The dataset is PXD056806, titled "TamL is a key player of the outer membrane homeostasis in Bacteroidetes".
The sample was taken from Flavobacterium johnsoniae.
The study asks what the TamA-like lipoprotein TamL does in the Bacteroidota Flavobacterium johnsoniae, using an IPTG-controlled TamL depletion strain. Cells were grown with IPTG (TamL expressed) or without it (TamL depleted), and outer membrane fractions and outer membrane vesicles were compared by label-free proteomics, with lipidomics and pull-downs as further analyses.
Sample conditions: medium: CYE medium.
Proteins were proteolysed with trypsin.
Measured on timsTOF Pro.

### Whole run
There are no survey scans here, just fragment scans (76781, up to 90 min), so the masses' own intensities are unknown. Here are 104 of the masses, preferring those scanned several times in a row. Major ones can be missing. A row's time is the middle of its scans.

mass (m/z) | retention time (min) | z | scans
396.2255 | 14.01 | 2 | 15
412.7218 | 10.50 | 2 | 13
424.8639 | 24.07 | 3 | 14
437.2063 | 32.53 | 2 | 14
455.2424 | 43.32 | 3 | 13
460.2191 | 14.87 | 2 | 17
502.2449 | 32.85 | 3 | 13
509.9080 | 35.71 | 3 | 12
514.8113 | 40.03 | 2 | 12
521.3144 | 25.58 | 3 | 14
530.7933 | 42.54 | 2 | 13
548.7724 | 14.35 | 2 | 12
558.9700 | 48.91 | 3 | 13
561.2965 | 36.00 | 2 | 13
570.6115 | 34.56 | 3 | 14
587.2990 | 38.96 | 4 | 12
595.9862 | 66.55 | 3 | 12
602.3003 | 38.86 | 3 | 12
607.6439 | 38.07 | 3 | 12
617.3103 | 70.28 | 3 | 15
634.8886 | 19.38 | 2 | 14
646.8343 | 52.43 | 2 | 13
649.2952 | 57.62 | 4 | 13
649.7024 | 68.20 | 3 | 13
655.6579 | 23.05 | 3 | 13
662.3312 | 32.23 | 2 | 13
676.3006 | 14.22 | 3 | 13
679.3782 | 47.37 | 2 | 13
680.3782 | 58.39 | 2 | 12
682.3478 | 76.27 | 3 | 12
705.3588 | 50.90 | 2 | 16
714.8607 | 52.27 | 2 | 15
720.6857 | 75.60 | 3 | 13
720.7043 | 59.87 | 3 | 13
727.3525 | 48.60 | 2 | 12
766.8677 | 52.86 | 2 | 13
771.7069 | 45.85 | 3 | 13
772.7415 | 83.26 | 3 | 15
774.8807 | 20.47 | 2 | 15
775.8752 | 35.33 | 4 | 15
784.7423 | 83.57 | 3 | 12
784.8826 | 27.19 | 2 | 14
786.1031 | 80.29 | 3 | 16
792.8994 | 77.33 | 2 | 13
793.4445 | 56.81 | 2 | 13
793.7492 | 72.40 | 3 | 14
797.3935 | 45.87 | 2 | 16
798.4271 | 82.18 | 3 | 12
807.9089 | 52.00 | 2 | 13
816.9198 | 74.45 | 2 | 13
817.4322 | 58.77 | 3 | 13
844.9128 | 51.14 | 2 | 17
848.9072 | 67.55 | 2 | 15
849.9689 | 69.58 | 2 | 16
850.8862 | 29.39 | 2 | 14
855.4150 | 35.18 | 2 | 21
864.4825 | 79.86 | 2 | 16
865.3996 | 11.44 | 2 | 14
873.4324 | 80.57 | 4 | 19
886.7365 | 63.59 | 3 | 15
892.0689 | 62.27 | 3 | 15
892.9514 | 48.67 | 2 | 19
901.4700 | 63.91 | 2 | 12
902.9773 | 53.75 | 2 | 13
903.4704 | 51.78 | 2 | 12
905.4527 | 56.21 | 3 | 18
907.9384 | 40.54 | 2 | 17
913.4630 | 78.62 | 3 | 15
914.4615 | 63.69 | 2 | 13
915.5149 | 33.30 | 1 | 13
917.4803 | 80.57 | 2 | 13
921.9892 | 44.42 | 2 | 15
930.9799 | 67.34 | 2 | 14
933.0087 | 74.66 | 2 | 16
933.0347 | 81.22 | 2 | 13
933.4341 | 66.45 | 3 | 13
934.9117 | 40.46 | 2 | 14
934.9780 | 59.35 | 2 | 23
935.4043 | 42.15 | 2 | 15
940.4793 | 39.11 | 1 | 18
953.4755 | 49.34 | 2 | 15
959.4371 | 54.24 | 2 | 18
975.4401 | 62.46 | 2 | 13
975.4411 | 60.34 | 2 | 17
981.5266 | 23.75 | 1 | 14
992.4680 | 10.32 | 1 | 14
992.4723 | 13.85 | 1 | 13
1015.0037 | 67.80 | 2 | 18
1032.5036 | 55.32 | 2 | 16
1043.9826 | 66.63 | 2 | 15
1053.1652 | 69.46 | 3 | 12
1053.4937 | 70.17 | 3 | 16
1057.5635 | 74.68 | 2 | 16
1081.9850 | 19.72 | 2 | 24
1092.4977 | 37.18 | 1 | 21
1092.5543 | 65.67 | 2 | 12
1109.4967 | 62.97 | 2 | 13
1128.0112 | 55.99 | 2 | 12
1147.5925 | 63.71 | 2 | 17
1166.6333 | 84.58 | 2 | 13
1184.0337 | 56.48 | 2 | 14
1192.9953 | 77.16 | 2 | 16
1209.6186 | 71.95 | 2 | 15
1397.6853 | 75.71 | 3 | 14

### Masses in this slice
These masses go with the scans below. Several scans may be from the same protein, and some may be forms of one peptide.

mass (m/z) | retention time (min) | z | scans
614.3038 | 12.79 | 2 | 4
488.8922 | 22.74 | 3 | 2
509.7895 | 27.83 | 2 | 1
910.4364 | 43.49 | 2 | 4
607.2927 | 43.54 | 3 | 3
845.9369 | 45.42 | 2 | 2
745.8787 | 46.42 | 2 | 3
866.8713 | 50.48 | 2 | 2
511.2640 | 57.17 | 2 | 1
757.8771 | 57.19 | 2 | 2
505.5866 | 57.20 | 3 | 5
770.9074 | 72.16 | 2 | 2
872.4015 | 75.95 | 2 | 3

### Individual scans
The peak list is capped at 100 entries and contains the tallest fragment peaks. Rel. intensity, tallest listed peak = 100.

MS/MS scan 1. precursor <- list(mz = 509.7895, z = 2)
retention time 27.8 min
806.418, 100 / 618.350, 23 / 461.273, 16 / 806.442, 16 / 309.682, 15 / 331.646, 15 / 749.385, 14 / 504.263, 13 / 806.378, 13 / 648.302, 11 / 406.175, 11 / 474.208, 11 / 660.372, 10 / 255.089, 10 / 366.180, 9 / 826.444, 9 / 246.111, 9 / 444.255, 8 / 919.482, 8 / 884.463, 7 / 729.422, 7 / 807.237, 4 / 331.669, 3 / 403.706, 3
Fragment annotation: 618.350 is y5 | 309.682 is y5²⁺ | 749.385 is y6 +M | 806.418 is y7 +G | 403.706 is y7²⁺ | 919.482 is y8 +I | 729.422 is b7 | 826.444 is b8-H2O
Best hit: VIGMSLKDR
Estimated confidence: 0.99

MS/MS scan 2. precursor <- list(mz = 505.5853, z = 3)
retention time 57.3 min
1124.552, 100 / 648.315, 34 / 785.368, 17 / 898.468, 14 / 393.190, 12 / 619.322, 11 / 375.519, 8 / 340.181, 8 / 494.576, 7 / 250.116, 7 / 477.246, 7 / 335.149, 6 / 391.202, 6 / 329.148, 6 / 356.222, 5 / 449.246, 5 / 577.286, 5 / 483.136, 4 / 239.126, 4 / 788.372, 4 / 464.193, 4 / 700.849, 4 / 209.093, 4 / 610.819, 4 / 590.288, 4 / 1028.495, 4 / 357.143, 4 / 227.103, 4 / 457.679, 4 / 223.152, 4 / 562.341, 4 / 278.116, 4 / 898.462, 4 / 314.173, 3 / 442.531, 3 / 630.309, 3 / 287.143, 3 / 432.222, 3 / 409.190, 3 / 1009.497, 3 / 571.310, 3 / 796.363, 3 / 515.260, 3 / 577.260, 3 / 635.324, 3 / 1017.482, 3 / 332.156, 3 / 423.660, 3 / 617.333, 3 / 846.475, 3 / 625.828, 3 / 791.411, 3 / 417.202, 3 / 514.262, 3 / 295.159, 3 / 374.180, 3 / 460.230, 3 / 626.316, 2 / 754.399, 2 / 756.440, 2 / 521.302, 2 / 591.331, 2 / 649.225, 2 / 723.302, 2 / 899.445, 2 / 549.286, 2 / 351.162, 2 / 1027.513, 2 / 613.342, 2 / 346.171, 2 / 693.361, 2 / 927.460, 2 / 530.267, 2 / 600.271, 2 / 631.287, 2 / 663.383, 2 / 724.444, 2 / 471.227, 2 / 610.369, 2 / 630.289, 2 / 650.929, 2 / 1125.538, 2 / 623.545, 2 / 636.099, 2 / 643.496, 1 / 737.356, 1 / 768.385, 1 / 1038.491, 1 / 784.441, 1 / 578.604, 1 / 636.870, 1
Fragment annotation: 335.149 is y2 +C(+57.02)R | 464.193 is y3 +E | 577.286 is y4 +I | 648.315 is y5 +A | 785.368 is y6 +H | 393.190 is y6²⁺ | 898.462 is y7 +L | 1027.513 is y8 +E | 514.262 is y8²⁺ | 1124.552 is y9 +P | 619.322 is y10²⁺ +L | 700.849 is y11²⁺ +Y | 278.116 is b2 +NY | 391.202 is b3 +L | 630.309 is y5-H2O | 631.287 is y5-NH3 | 1009.497 is y8-H2O | 610.819 is y10-NH3²⁺ | 471.227 is b4-NH3 | 600.271 is b5-NH3 | 250.116 is a2 | 209.093 is int(PE-H2O) | 227.103 is int(PE) | 314.173 is int(AIE) | 477.246 is int(PELH)
Best hit: NYLPELHAIEC(+57.02)R
Estimated confidence: 0.99

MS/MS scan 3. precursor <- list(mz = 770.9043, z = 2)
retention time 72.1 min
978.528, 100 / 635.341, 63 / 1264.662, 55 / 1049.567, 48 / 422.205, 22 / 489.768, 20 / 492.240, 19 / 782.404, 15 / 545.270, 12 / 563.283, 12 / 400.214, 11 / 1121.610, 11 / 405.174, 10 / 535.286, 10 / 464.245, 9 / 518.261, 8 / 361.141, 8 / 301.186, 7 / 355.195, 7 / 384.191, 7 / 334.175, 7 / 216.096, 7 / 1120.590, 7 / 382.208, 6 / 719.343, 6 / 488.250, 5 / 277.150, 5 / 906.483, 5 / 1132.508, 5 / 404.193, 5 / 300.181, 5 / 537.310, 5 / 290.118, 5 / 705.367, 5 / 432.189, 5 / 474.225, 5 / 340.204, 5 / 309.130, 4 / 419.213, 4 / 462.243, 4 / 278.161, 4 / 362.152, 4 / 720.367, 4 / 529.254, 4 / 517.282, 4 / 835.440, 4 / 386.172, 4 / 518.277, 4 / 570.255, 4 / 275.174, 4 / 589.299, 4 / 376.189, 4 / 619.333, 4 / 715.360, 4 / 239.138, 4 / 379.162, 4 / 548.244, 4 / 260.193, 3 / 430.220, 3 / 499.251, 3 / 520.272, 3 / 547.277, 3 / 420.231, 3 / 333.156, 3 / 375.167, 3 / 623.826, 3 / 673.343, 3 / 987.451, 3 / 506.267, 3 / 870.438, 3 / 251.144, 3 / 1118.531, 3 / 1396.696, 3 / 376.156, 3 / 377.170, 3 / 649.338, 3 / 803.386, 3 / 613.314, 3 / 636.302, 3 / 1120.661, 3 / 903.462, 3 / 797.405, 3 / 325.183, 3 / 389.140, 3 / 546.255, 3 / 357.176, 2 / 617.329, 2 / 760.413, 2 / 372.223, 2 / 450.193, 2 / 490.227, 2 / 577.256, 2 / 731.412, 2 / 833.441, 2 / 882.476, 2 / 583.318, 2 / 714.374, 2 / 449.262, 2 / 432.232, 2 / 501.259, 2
Fragment annotation: 260.193 is y2 +LK | 635.341 is y5 +PYD | 782.404 is y6 +F | 978.528 is y8 +PV | 489.768 is y8²⁺ | 1049.567 is y9 +A | 1120.590 is y10 +A | 1264.662 is y12 +GS | 714.374 is y13²⁺ +Y | 277.150 is b2 +LY | 334.175 is b3 +G | 492.240 is b5 +SA | 563.283 is b6 +A | 906.483 is b9 +PVF | 520.272 is y4-H2O | 617.329 is y5-H2O | 432.232 is y7-H2O²⁺ | 623.826 is y12-H2O²⁺ | 705.367 is y13-H2O²⁺ | 474.225 is b5-H2O | 545.270 is b6-H2O | 535.286 is a6 | 216.096 is int(GSA) | 379.162 is int(YGSA) | 719.343 is int(PVFPYD)
Best hit: LYGSAAPVFPYDLK
Estimated confidence: 0.99

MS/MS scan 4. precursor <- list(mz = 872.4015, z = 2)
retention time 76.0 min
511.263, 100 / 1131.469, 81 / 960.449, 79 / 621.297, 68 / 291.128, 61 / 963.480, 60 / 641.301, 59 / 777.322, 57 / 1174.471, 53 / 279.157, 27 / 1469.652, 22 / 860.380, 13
Fragment annotation: 641.301 is y5 | 960.449 is y8 +TAF
Best hit: YIAGDYTTAFMDTFK
Estimated confidence: 0.60

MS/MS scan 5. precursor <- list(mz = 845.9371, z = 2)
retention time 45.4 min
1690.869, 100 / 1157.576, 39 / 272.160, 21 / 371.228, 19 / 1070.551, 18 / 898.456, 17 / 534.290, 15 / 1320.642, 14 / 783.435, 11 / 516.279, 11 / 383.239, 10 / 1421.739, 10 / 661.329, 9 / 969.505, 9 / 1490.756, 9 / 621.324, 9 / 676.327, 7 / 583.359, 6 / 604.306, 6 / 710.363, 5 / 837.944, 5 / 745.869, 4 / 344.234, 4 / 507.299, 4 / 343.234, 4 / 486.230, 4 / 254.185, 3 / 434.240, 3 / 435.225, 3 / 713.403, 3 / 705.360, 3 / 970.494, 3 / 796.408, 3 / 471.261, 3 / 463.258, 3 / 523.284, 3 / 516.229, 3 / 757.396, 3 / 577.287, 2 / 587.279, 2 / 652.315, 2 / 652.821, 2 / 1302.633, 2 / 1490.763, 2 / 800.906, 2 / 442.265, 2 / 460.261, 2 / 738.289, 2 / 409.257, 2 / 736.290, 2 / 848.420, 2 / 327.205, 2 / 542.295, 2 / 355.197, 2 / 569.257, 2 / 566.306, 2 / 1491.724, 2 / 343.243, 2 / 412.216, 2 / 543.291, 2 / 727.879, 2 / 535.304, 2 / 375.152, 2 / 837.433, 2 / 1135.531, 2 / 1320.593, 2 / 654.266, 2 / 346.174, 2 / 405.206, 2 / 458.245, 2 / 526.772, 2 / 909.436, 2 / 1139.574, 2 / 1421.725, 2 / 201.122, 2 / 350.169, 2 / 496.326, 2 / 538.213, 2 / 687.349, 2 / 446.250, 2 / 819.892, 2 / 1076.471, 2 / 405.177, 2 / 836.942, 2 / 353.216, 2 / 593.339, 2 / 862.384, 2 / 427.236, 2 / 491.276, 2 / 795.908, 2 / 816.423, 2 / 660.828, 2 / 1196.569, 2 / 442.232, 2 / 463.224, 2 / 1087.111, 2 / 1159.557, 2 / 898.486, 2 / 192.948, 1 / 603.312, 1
Fragment annotation: 383.239 is y3 +HVK | 496.326 is y4 +L | 583.359 is y5 +S | 783.435 is y7 +AE | 898.456 is y8 +D | 969.505 is y9 +A | 1070.551 is y10 +T | 1157.576 is y11 +S | 1320.642 is y12 +Y | 660.828 is y12²⁺ | 710.363 is y13²⁺ +V | 1490.756 is y14 +A | 745.869 is y14²⁺ | 201.122 is b2 +TV | 272.160 is b3 +A | 371.228 is b4 +V | 534.290 is b5 +Y | 621.324 is b6 +S | 526.772 is y10-H2O²⁺ | 1139.574 is y11-H2O | 1302.633 is y12-H2O | 652.315 is y12-NH3²⁺ | 353.216 is b4-H2O | 516.279 is b5-H2O | 603.312 is b6-H2O | 343.234 is a4 | 836.942 is parent-H2O²⁺ | 837.433 is parent-NH3²⁺ | 1690.869 is parent | 350.169 is int(VYS) | 375.152 is int(STAD) | 652.821 is y12-NH3²⁺+i
Best hit: TVAVYSTADAESLHVK
Estimated confidence: 0.99

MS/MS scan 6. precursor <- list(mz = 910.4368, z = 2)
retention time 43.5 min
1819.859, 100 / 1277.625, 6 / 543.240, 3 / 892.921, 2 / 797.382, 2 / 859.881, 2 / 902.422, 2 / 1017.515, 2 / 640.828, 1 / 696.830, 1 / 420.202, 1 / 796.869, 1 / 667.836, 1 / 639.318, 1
Fragment annotation: 1017.515 is y9 | 1277.625 is y11 +PY | 639.318 is y11²⁺ | 696.830 is y12²⁺ +D | 796.869 is y14²⁺ +AE | 543.240 is b5 | 1819.859 is parent
Best hit: INAEDPYNDFRPSPGK
Estimated confidence: 0.90

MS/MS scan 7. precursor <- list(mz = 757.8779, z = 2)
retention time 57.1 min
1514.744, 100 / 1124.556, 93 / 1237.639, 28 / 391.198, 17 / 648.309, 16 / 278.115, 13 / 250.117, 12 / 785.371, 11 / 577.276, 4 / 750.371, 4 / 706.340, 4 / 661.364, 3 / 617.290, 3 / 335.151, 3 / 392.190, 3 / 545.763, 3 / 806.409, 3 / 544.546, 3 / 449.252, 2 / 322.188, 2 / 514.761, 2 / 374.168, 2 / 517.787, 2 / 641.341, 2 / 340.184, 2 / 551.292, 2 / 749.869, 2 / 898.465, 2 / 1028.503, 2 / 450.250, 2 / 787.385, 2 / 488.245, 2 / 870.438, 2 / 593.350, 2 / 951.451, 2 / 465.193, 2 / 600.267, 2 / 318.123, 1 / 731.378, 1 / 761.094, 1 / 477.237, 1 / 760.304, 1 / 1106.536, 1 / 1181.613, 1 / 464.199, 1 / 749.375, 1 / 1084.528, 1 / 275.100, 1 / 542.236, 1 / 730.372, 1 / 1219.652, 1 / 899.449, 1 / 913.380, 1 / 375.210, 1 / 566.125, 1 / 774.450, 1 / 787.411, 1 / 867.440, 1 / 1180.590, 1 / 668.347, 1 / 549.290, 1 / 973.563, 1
Same neutral mass as scan 2, at another charge and at about the same time. The peaks in common include scan 2's b3, y2, y3, y4, y5, y6, y7 and y9.
Fragment annotation: 335.151 is y2 +C(+57.02)R | 464.199 is y3 +E | 577.276 is y4 +I | 648.309 is y5 +A | 785.371 is y6 +H | 898.465 is y7 +L | 1124.556 is y9 +PE | 1237.639 is y10 +L | 278.115 is b2 +NY | 391.198 is b3 +L | 488.245 is b4 +P | 617.290 is b5 +E | 730.372 is b6 +L | 867.440 is b7 +H | 1180.590 is b10 +AIE | 318.123 is y2-NH3 | 1106.536 is y9-H2O | 374.168 is b3-NH3 | 600.267 is b5-NH3 | 250.117 is a2 | 749.375 is parent-NH3²⁺ | 1514.744 is parent | 322.188 is int(LHA) | 661.364 is int(PELHAI)
Best hit: NYLPELHAIEC(+57.02)R
Estimated confidence: 0.99

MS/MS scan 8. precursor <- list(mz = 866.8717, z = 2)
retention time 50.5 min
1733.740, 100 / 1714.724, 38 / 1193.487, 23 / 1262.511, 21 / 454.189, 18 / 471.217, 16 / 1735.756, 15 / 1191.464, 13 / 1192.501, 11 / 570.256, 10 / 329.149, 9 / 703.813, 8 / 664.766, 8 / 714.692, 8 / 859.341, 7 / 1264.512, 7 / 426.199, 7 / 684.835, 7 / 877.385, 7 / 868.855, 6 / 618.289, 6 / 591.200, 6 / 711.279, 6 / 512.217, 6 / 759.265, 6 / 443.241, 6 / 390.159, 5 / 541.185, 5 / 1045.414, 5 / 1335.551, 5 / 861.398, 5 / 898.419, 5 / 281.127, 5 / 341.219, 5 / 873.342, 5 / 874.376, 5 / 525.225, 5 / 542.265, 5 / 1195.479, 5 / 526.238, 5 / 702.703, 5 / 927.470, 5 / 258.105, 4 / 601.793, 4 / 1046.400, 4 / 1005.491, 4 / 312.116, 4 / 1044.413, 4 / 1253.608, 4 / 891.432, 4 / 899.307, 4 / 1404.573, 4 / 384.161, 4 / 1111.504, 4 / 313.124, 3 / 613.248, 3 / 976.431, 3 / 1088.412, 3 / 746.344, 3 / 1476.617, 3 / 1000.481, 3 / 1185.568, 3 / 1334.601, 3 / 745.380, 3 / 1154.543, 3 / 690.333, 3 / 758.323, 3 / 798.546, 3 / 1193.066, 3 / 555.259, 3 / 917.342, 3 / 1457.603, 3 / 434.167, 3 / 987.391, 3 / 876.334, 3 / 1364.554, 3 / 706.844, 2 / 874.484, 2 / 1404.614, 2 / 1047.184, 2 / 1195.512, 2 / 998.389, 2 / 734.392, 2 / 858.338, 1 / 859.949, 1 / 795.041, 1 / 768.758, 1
Fragment annotation: 570.256 is y4 | 758.323 is y6 +GM | 873.342 is y7 +D | 987.391 is y8 +N | 1044.413 is y9 +G | 1191.464 is y10 +F | 1262.511 is y11 +A | 1404.573 is y13 +AA | 258.105 is b2 +QE | 329.149 is b3 +A | 471.217 is b5 +AA | 542.265 is b6 +A | 746.344 is b8 +FG | 1457.603 is b14 | 312.116 is b3-NH3 | 454.189 is b5-NH3 | 525.225 is b6-NH3 | 434.167 is int(FGND)
Best hit: QEAAAAFGNDGMYMEK
Estimated confidence: 0.99

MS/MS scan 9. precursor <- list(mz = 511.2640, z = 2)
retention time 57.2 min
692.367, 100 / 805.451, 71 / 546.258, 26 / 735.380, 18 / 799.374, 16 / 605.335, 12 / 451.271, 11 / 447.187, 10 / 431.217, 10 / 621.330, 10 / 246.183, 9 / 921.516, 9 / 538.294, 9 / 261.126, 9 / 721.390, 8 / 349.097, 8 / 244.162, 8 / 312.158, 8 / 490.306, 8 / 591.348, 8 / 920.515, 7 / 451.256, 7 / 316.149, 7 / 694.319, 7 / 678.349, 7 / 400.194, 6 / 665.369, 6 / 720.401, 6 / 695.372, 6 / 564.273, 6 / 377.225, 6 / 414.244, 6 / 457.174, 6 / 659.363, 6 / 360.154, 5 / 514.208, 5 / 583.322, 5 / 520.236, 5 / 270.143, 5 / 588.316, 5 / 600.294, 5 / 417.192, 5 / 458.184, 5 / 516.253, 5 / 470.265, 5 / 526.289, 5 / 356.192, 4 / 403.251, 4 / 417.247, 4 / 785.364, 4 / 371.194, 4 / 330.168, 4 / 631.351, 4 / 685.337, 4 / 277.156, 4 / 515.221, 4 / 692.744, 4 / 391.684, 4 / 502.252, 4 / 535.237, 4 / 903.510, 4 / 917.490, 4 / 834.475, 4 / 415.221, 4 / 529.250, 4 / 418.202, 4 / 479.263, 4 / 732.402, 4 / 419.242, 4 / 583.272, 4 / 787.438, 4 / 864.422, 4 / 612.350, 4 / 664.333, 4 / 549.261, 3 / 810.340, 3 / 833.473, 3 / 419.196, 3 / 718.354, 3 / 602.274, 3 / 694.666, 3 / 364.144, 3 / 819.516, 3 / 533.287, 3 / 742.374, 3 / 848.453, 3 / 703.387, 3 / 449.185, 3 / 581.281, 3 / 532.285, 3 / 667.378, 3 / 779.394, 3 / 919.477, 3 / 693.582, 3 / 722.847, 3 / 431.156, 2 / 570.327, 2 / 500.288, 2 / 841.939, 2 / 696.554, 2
Fragment annotation: 246.183 is y2 +VK | 377.225 is y3 +M | 490.306 is y4 +I | 605.335 is y5 +D | 692.367 is y6 +S | 805.451 is y7 +L | 330.168 is b3 +DTL | 588.316 is y5-NH3 | 787.438 is y7-H2O | 312.158 is b3-H2O | 514.208 is b5-H2O | 316.149 is int(LSD)
Best hit: DTLSDIMVK
Estimated confidence: 0.99
Likely co-fragmented peptide: TSLEAYIPK, charge 2, m/z 511.28; its peaks: 431.217 is b4 | 502.252 is b5 | 591.348 is y5 | 920.515 is y8

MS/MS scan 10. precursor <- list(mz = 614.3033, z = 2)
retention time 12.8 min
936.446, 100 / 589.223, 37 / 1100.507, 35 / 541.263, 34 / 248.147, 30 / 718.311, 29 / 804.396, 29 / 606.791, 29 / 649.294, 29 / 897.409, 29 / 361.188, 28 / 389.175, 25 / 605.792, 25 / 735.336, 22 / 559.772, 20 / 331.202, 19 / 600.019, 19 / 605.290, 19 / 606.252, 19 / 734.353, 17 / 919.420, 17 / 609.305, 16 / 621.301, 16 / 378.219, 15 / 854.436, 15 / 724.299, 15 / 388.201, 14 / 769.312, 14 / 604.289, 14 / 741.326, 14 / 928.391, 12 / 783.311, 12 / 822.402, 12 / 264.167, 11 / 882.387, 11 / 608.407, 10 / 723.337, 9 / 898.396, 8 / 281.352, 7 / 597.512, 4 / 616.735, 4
Fragment annotation: 331.202 is y3 +PSK | 723.337 is y6 +DNY | 822.402 is y7 +V | 936.446 is y8 +N | 734.353 is b6 | 897.409 is b7 +Y | 541.263 is b9²⁺ +PS | 804.396 is y7-H2O | 919.420 is y8-NH3 | 388.201 is b3-H2O | 264.167 is a2 | 378.219 is a3 | 605.792 is parent-NH3²⁺
Best hit: KYNVDNYPSK
Estimated confidence: 0.99

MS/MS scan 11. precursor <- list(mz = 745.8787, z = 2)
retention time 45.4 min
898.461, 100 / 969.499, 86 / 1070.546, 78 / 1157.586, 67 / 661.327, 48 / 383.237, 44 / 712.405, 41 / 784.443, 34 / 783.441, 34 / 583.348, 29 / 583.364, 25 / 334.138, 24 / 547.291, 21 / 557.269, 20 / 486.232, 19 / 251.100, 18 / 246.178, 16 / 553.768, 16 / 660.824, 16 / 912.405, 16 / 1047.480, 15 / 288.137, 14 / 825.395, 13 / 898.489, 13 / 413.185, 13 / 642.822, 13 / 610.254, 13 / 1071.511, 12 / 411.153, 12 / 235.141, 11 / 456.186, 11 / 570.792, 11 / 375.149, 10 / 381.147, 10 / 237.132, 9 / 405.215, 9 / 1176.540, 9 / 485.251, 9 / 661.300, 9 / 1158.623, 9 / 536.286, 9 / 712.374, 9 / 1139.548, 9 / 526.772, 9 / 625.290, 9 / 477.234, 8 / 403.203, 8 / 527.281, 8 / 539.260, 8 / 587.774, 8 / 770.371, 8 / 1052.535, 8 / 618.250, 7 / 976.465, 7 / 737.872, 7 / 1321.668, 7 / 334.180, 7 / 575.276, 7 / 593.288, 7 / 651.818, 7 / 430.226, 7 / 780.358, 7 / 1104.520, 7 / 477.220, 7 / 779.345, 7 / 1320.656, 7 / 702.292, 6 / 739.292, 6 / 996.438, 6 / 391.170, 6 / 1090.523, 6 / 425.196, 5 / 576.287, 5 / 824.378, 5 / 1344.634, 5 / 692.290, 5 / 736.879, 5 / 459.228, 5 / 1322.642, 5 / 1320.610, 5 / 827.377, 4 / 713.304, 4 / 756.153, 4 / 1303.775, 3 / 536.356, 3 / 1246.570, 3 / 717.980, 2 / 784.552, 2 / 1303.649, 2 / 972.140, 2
Relative to scan 5, the neutral mass is about 200.12 Da lighter. The peaks in common include scan 5's y5, y7, y8, y9, y10, y11, y12 and y12²⁺. Shifted by that mass: scan 5's b5 to 334.180 (b3 here).
Fragment annotation: 246.178 is y2 +VK | 383.237 is y3 +H | 583.364 is y5 +SL | 712.405 is y6 +E | 783.441 is y7 +A | 898.461 is y8 +D | 969.499 is y9 +A | 485.251 is y9²⁺ | 1070.546 is y10 +T | 1157.586 is y11 +S | 1320.656 is y12 +Y | 660.824 is y12²⁺ | 334.180 is b3 +AVY | 593.288 is b6 +STA | 779.345 is b8 +DA | 1344.634 is b13 | 1052.535 is y10-H2O | 526.772 is y10-H2O²⁺ | 1139.548 is y11-H2O | 651.818 is y12-H2O²⁺ | 403.203 is b4-H2O | 575.276 is b6-H2O | 1090.523 is b11-H2O | 736.879 is parent-H2O²⁺ | 375.149 is int(STAD) | 784.443 is y7+i | 1321.668 is y12+i
Best hit: AVYSTADAESLHVK
Estimated confidence: 0.99

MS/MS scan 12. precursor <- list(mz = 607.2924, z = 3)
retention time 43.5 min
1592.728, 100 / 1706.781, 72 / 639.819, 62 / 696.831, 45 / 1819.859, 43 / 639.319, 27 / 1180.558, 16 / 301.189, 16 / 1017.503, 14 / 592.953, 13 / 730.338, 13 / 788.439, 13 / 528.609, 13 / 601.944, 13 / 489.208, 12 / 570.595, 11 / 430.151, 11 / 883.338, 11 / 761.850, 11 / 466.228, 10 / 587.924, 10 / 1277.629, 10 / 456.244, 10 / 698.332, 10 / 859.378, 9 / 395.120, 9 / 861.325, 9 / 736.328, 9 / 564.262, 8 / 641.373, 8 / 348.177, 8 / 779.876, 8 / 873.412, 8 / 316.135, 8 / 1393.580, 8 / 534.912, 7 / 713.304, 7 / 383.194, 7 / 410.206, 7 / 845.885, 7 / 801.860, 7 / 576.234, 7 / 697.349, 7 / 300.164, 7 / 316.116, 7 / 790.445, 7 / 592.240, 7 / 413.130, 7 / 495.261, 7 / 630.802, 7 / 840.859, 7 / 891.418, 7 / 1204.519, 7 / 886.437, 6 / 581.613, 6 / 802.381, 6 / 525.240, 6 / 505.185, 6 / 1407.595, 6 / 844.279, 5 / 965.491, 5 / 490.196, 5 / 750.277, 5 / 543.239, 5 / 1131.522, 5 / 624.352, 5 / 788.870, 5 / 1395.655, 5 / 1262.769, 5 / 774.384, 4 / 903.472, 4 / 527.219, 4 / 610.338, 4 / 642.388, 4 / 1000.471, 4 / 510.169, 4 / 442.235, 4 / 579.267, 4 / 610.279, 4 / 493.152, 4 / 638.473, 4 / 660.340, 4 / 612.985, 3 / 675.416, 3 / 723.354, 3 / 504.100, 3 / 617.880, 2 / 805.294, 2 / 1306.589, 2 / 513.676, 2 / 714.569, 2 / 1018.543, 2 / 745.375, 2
Same neutral mass as scan 6, in a different charge state and at about the same time. Recurring here: that scan's b5, y9, y11, y11²⁺ and y12²⁺.
Fragment annotation: 301.189 is y3 +PGK | 641.373 is y6 +RPS | 788.439 is y7 +F | 903.472 is y8 +D | 1017.503 is y9 +N | 1180.558 is y10 +Y | 1277.629 is y11 +P | 639.319 is y11²⁺ | 696.831 is y12²⁺ +D | 1592.728 is y14 +AE | 1706.781 is y15 +N | 543.239 is b5 | 624.352 is y6-NH3 | 886.437 is y8-NH3 | 1000.471 is y9-NH3 | 630.802 is y11-NH3²⁺ | 410.206 is b4-H2O | 525.240 is b5-H2O | 1819.859 is parent | 316.116 is int(AED) | 490.196 is int(DPYN)
Best hit: INAEDPYNDFRPSPGK
Estimated confidence: 0.99

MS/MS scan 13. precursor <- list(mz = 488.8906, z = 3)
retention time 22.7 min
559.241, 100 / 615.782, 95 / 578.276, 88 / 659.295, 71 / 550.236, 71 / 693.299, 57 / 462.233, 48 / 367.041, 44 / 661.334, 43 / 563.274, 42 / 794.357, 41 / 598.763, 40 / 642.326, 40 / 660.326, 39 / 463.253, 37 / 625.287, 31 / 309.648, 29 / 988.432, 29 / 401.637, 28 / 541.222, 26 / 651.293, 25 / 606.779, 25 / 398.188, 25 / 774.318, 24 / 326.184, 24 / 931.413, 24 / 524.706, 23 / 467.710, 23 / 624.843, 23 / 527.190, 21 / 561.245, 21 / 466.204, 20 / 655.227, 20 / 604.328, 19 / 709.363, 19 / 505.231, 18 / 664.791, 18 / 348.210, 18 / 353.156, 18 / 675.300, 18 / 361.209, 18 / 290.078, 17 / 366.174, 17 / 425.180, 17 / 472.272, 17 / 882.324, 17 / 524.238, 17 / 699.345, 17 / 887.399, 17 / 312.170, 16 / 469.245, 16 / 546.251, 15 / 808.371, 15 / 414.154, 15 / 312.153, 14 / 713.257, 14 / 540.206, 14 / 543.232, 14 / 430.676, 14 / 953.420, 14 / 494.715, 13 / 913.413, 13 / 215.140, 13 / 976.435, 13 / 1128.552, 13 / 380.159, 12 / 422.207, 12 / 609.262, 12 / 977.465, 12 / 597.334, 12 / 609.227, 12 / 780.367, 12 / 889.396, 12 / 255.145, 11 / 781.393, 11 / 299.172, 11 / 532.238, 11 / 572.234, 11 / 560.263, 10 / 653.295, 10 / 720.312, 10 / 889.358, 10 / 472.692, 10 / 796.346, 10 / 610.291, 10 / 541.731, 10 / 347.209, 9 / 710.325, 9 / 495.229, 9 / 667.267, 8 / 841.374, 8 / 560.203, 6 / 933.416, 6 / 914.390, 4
Fragment annotation: no ion series assigned
Best hit: no peptide assigned

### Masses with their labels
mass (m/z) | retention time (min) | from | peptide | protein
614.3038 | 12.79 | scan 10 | KYNVDNYPSK | Type I phosphodiesterase/nucleotide pyrophosphatase (A5FP14)
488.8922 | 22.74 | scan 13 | unknown | -
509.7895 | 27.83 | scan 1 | VIGMSLKDR | Type I phosphodiesterase/nucleotide pyrophosphatase (A5FP14)
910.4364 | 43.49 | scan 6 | INAEDPYNDFRPSPGK | Biotin carboxylase (A0A1M5TIG9)
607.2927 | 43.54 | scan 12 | INAEDPYNDFRPSPGK | Biotin carboxylase (A0A1M5TIG9)
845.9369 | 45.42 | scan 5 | TVAVYSTADAESLHVK | Biotin carboxylase (A0A1M5TIG9)
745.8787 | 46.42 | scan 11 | AVYSTADAESLHVK | Biotin carboxylase (A0A1M5TIG9)
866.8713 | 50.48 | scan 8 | QEAAAAFGNDGMYMEK | Biotin carboxylase (A0A1M5TIG9)
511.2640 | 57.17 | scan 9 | DTLSDIMVK | DUF4199 domain-containing protein (A0A1M5KIG0)
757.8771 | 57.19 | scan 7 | NYLPELHAIEC(+57.02)R | Biotin carboxylase (A0A1M5TIG9)
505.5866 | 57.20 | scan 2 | NYLPELHAIEC(+57.02)R | Biotin carboxylase (A0A1M5TIG9)
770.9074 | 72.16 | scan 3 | LYGSAAPVFPYDLK | Type I phosphodiesterase/nucleotide pyrophosphatase (A5FP14)
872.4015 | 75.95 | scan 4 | YIAGDYTTAFMDTFK (uncertain) | Biotin carboxylase (A0A1M5TIG9), if the peptide is right

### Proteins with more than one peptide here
- Scans 1, 3 and 10: 3 peptides of Type I phosphodiesterase/nucleotide pyrophosphatase (Fjoh_0023, A5FP14). These scans cover residues 149-157, 233-246 and 358-367 of its 539 residues.
- Scans 2, 5, 6, 7, 8, 11 and 12: 5 peptides of Biotin carboxylase (SAMN05444388_111143, A0A1M5TIG9). These scans cover residues 28-43, 186-201 and 325-352 of its 448 residues. Scan 4 may belong here too.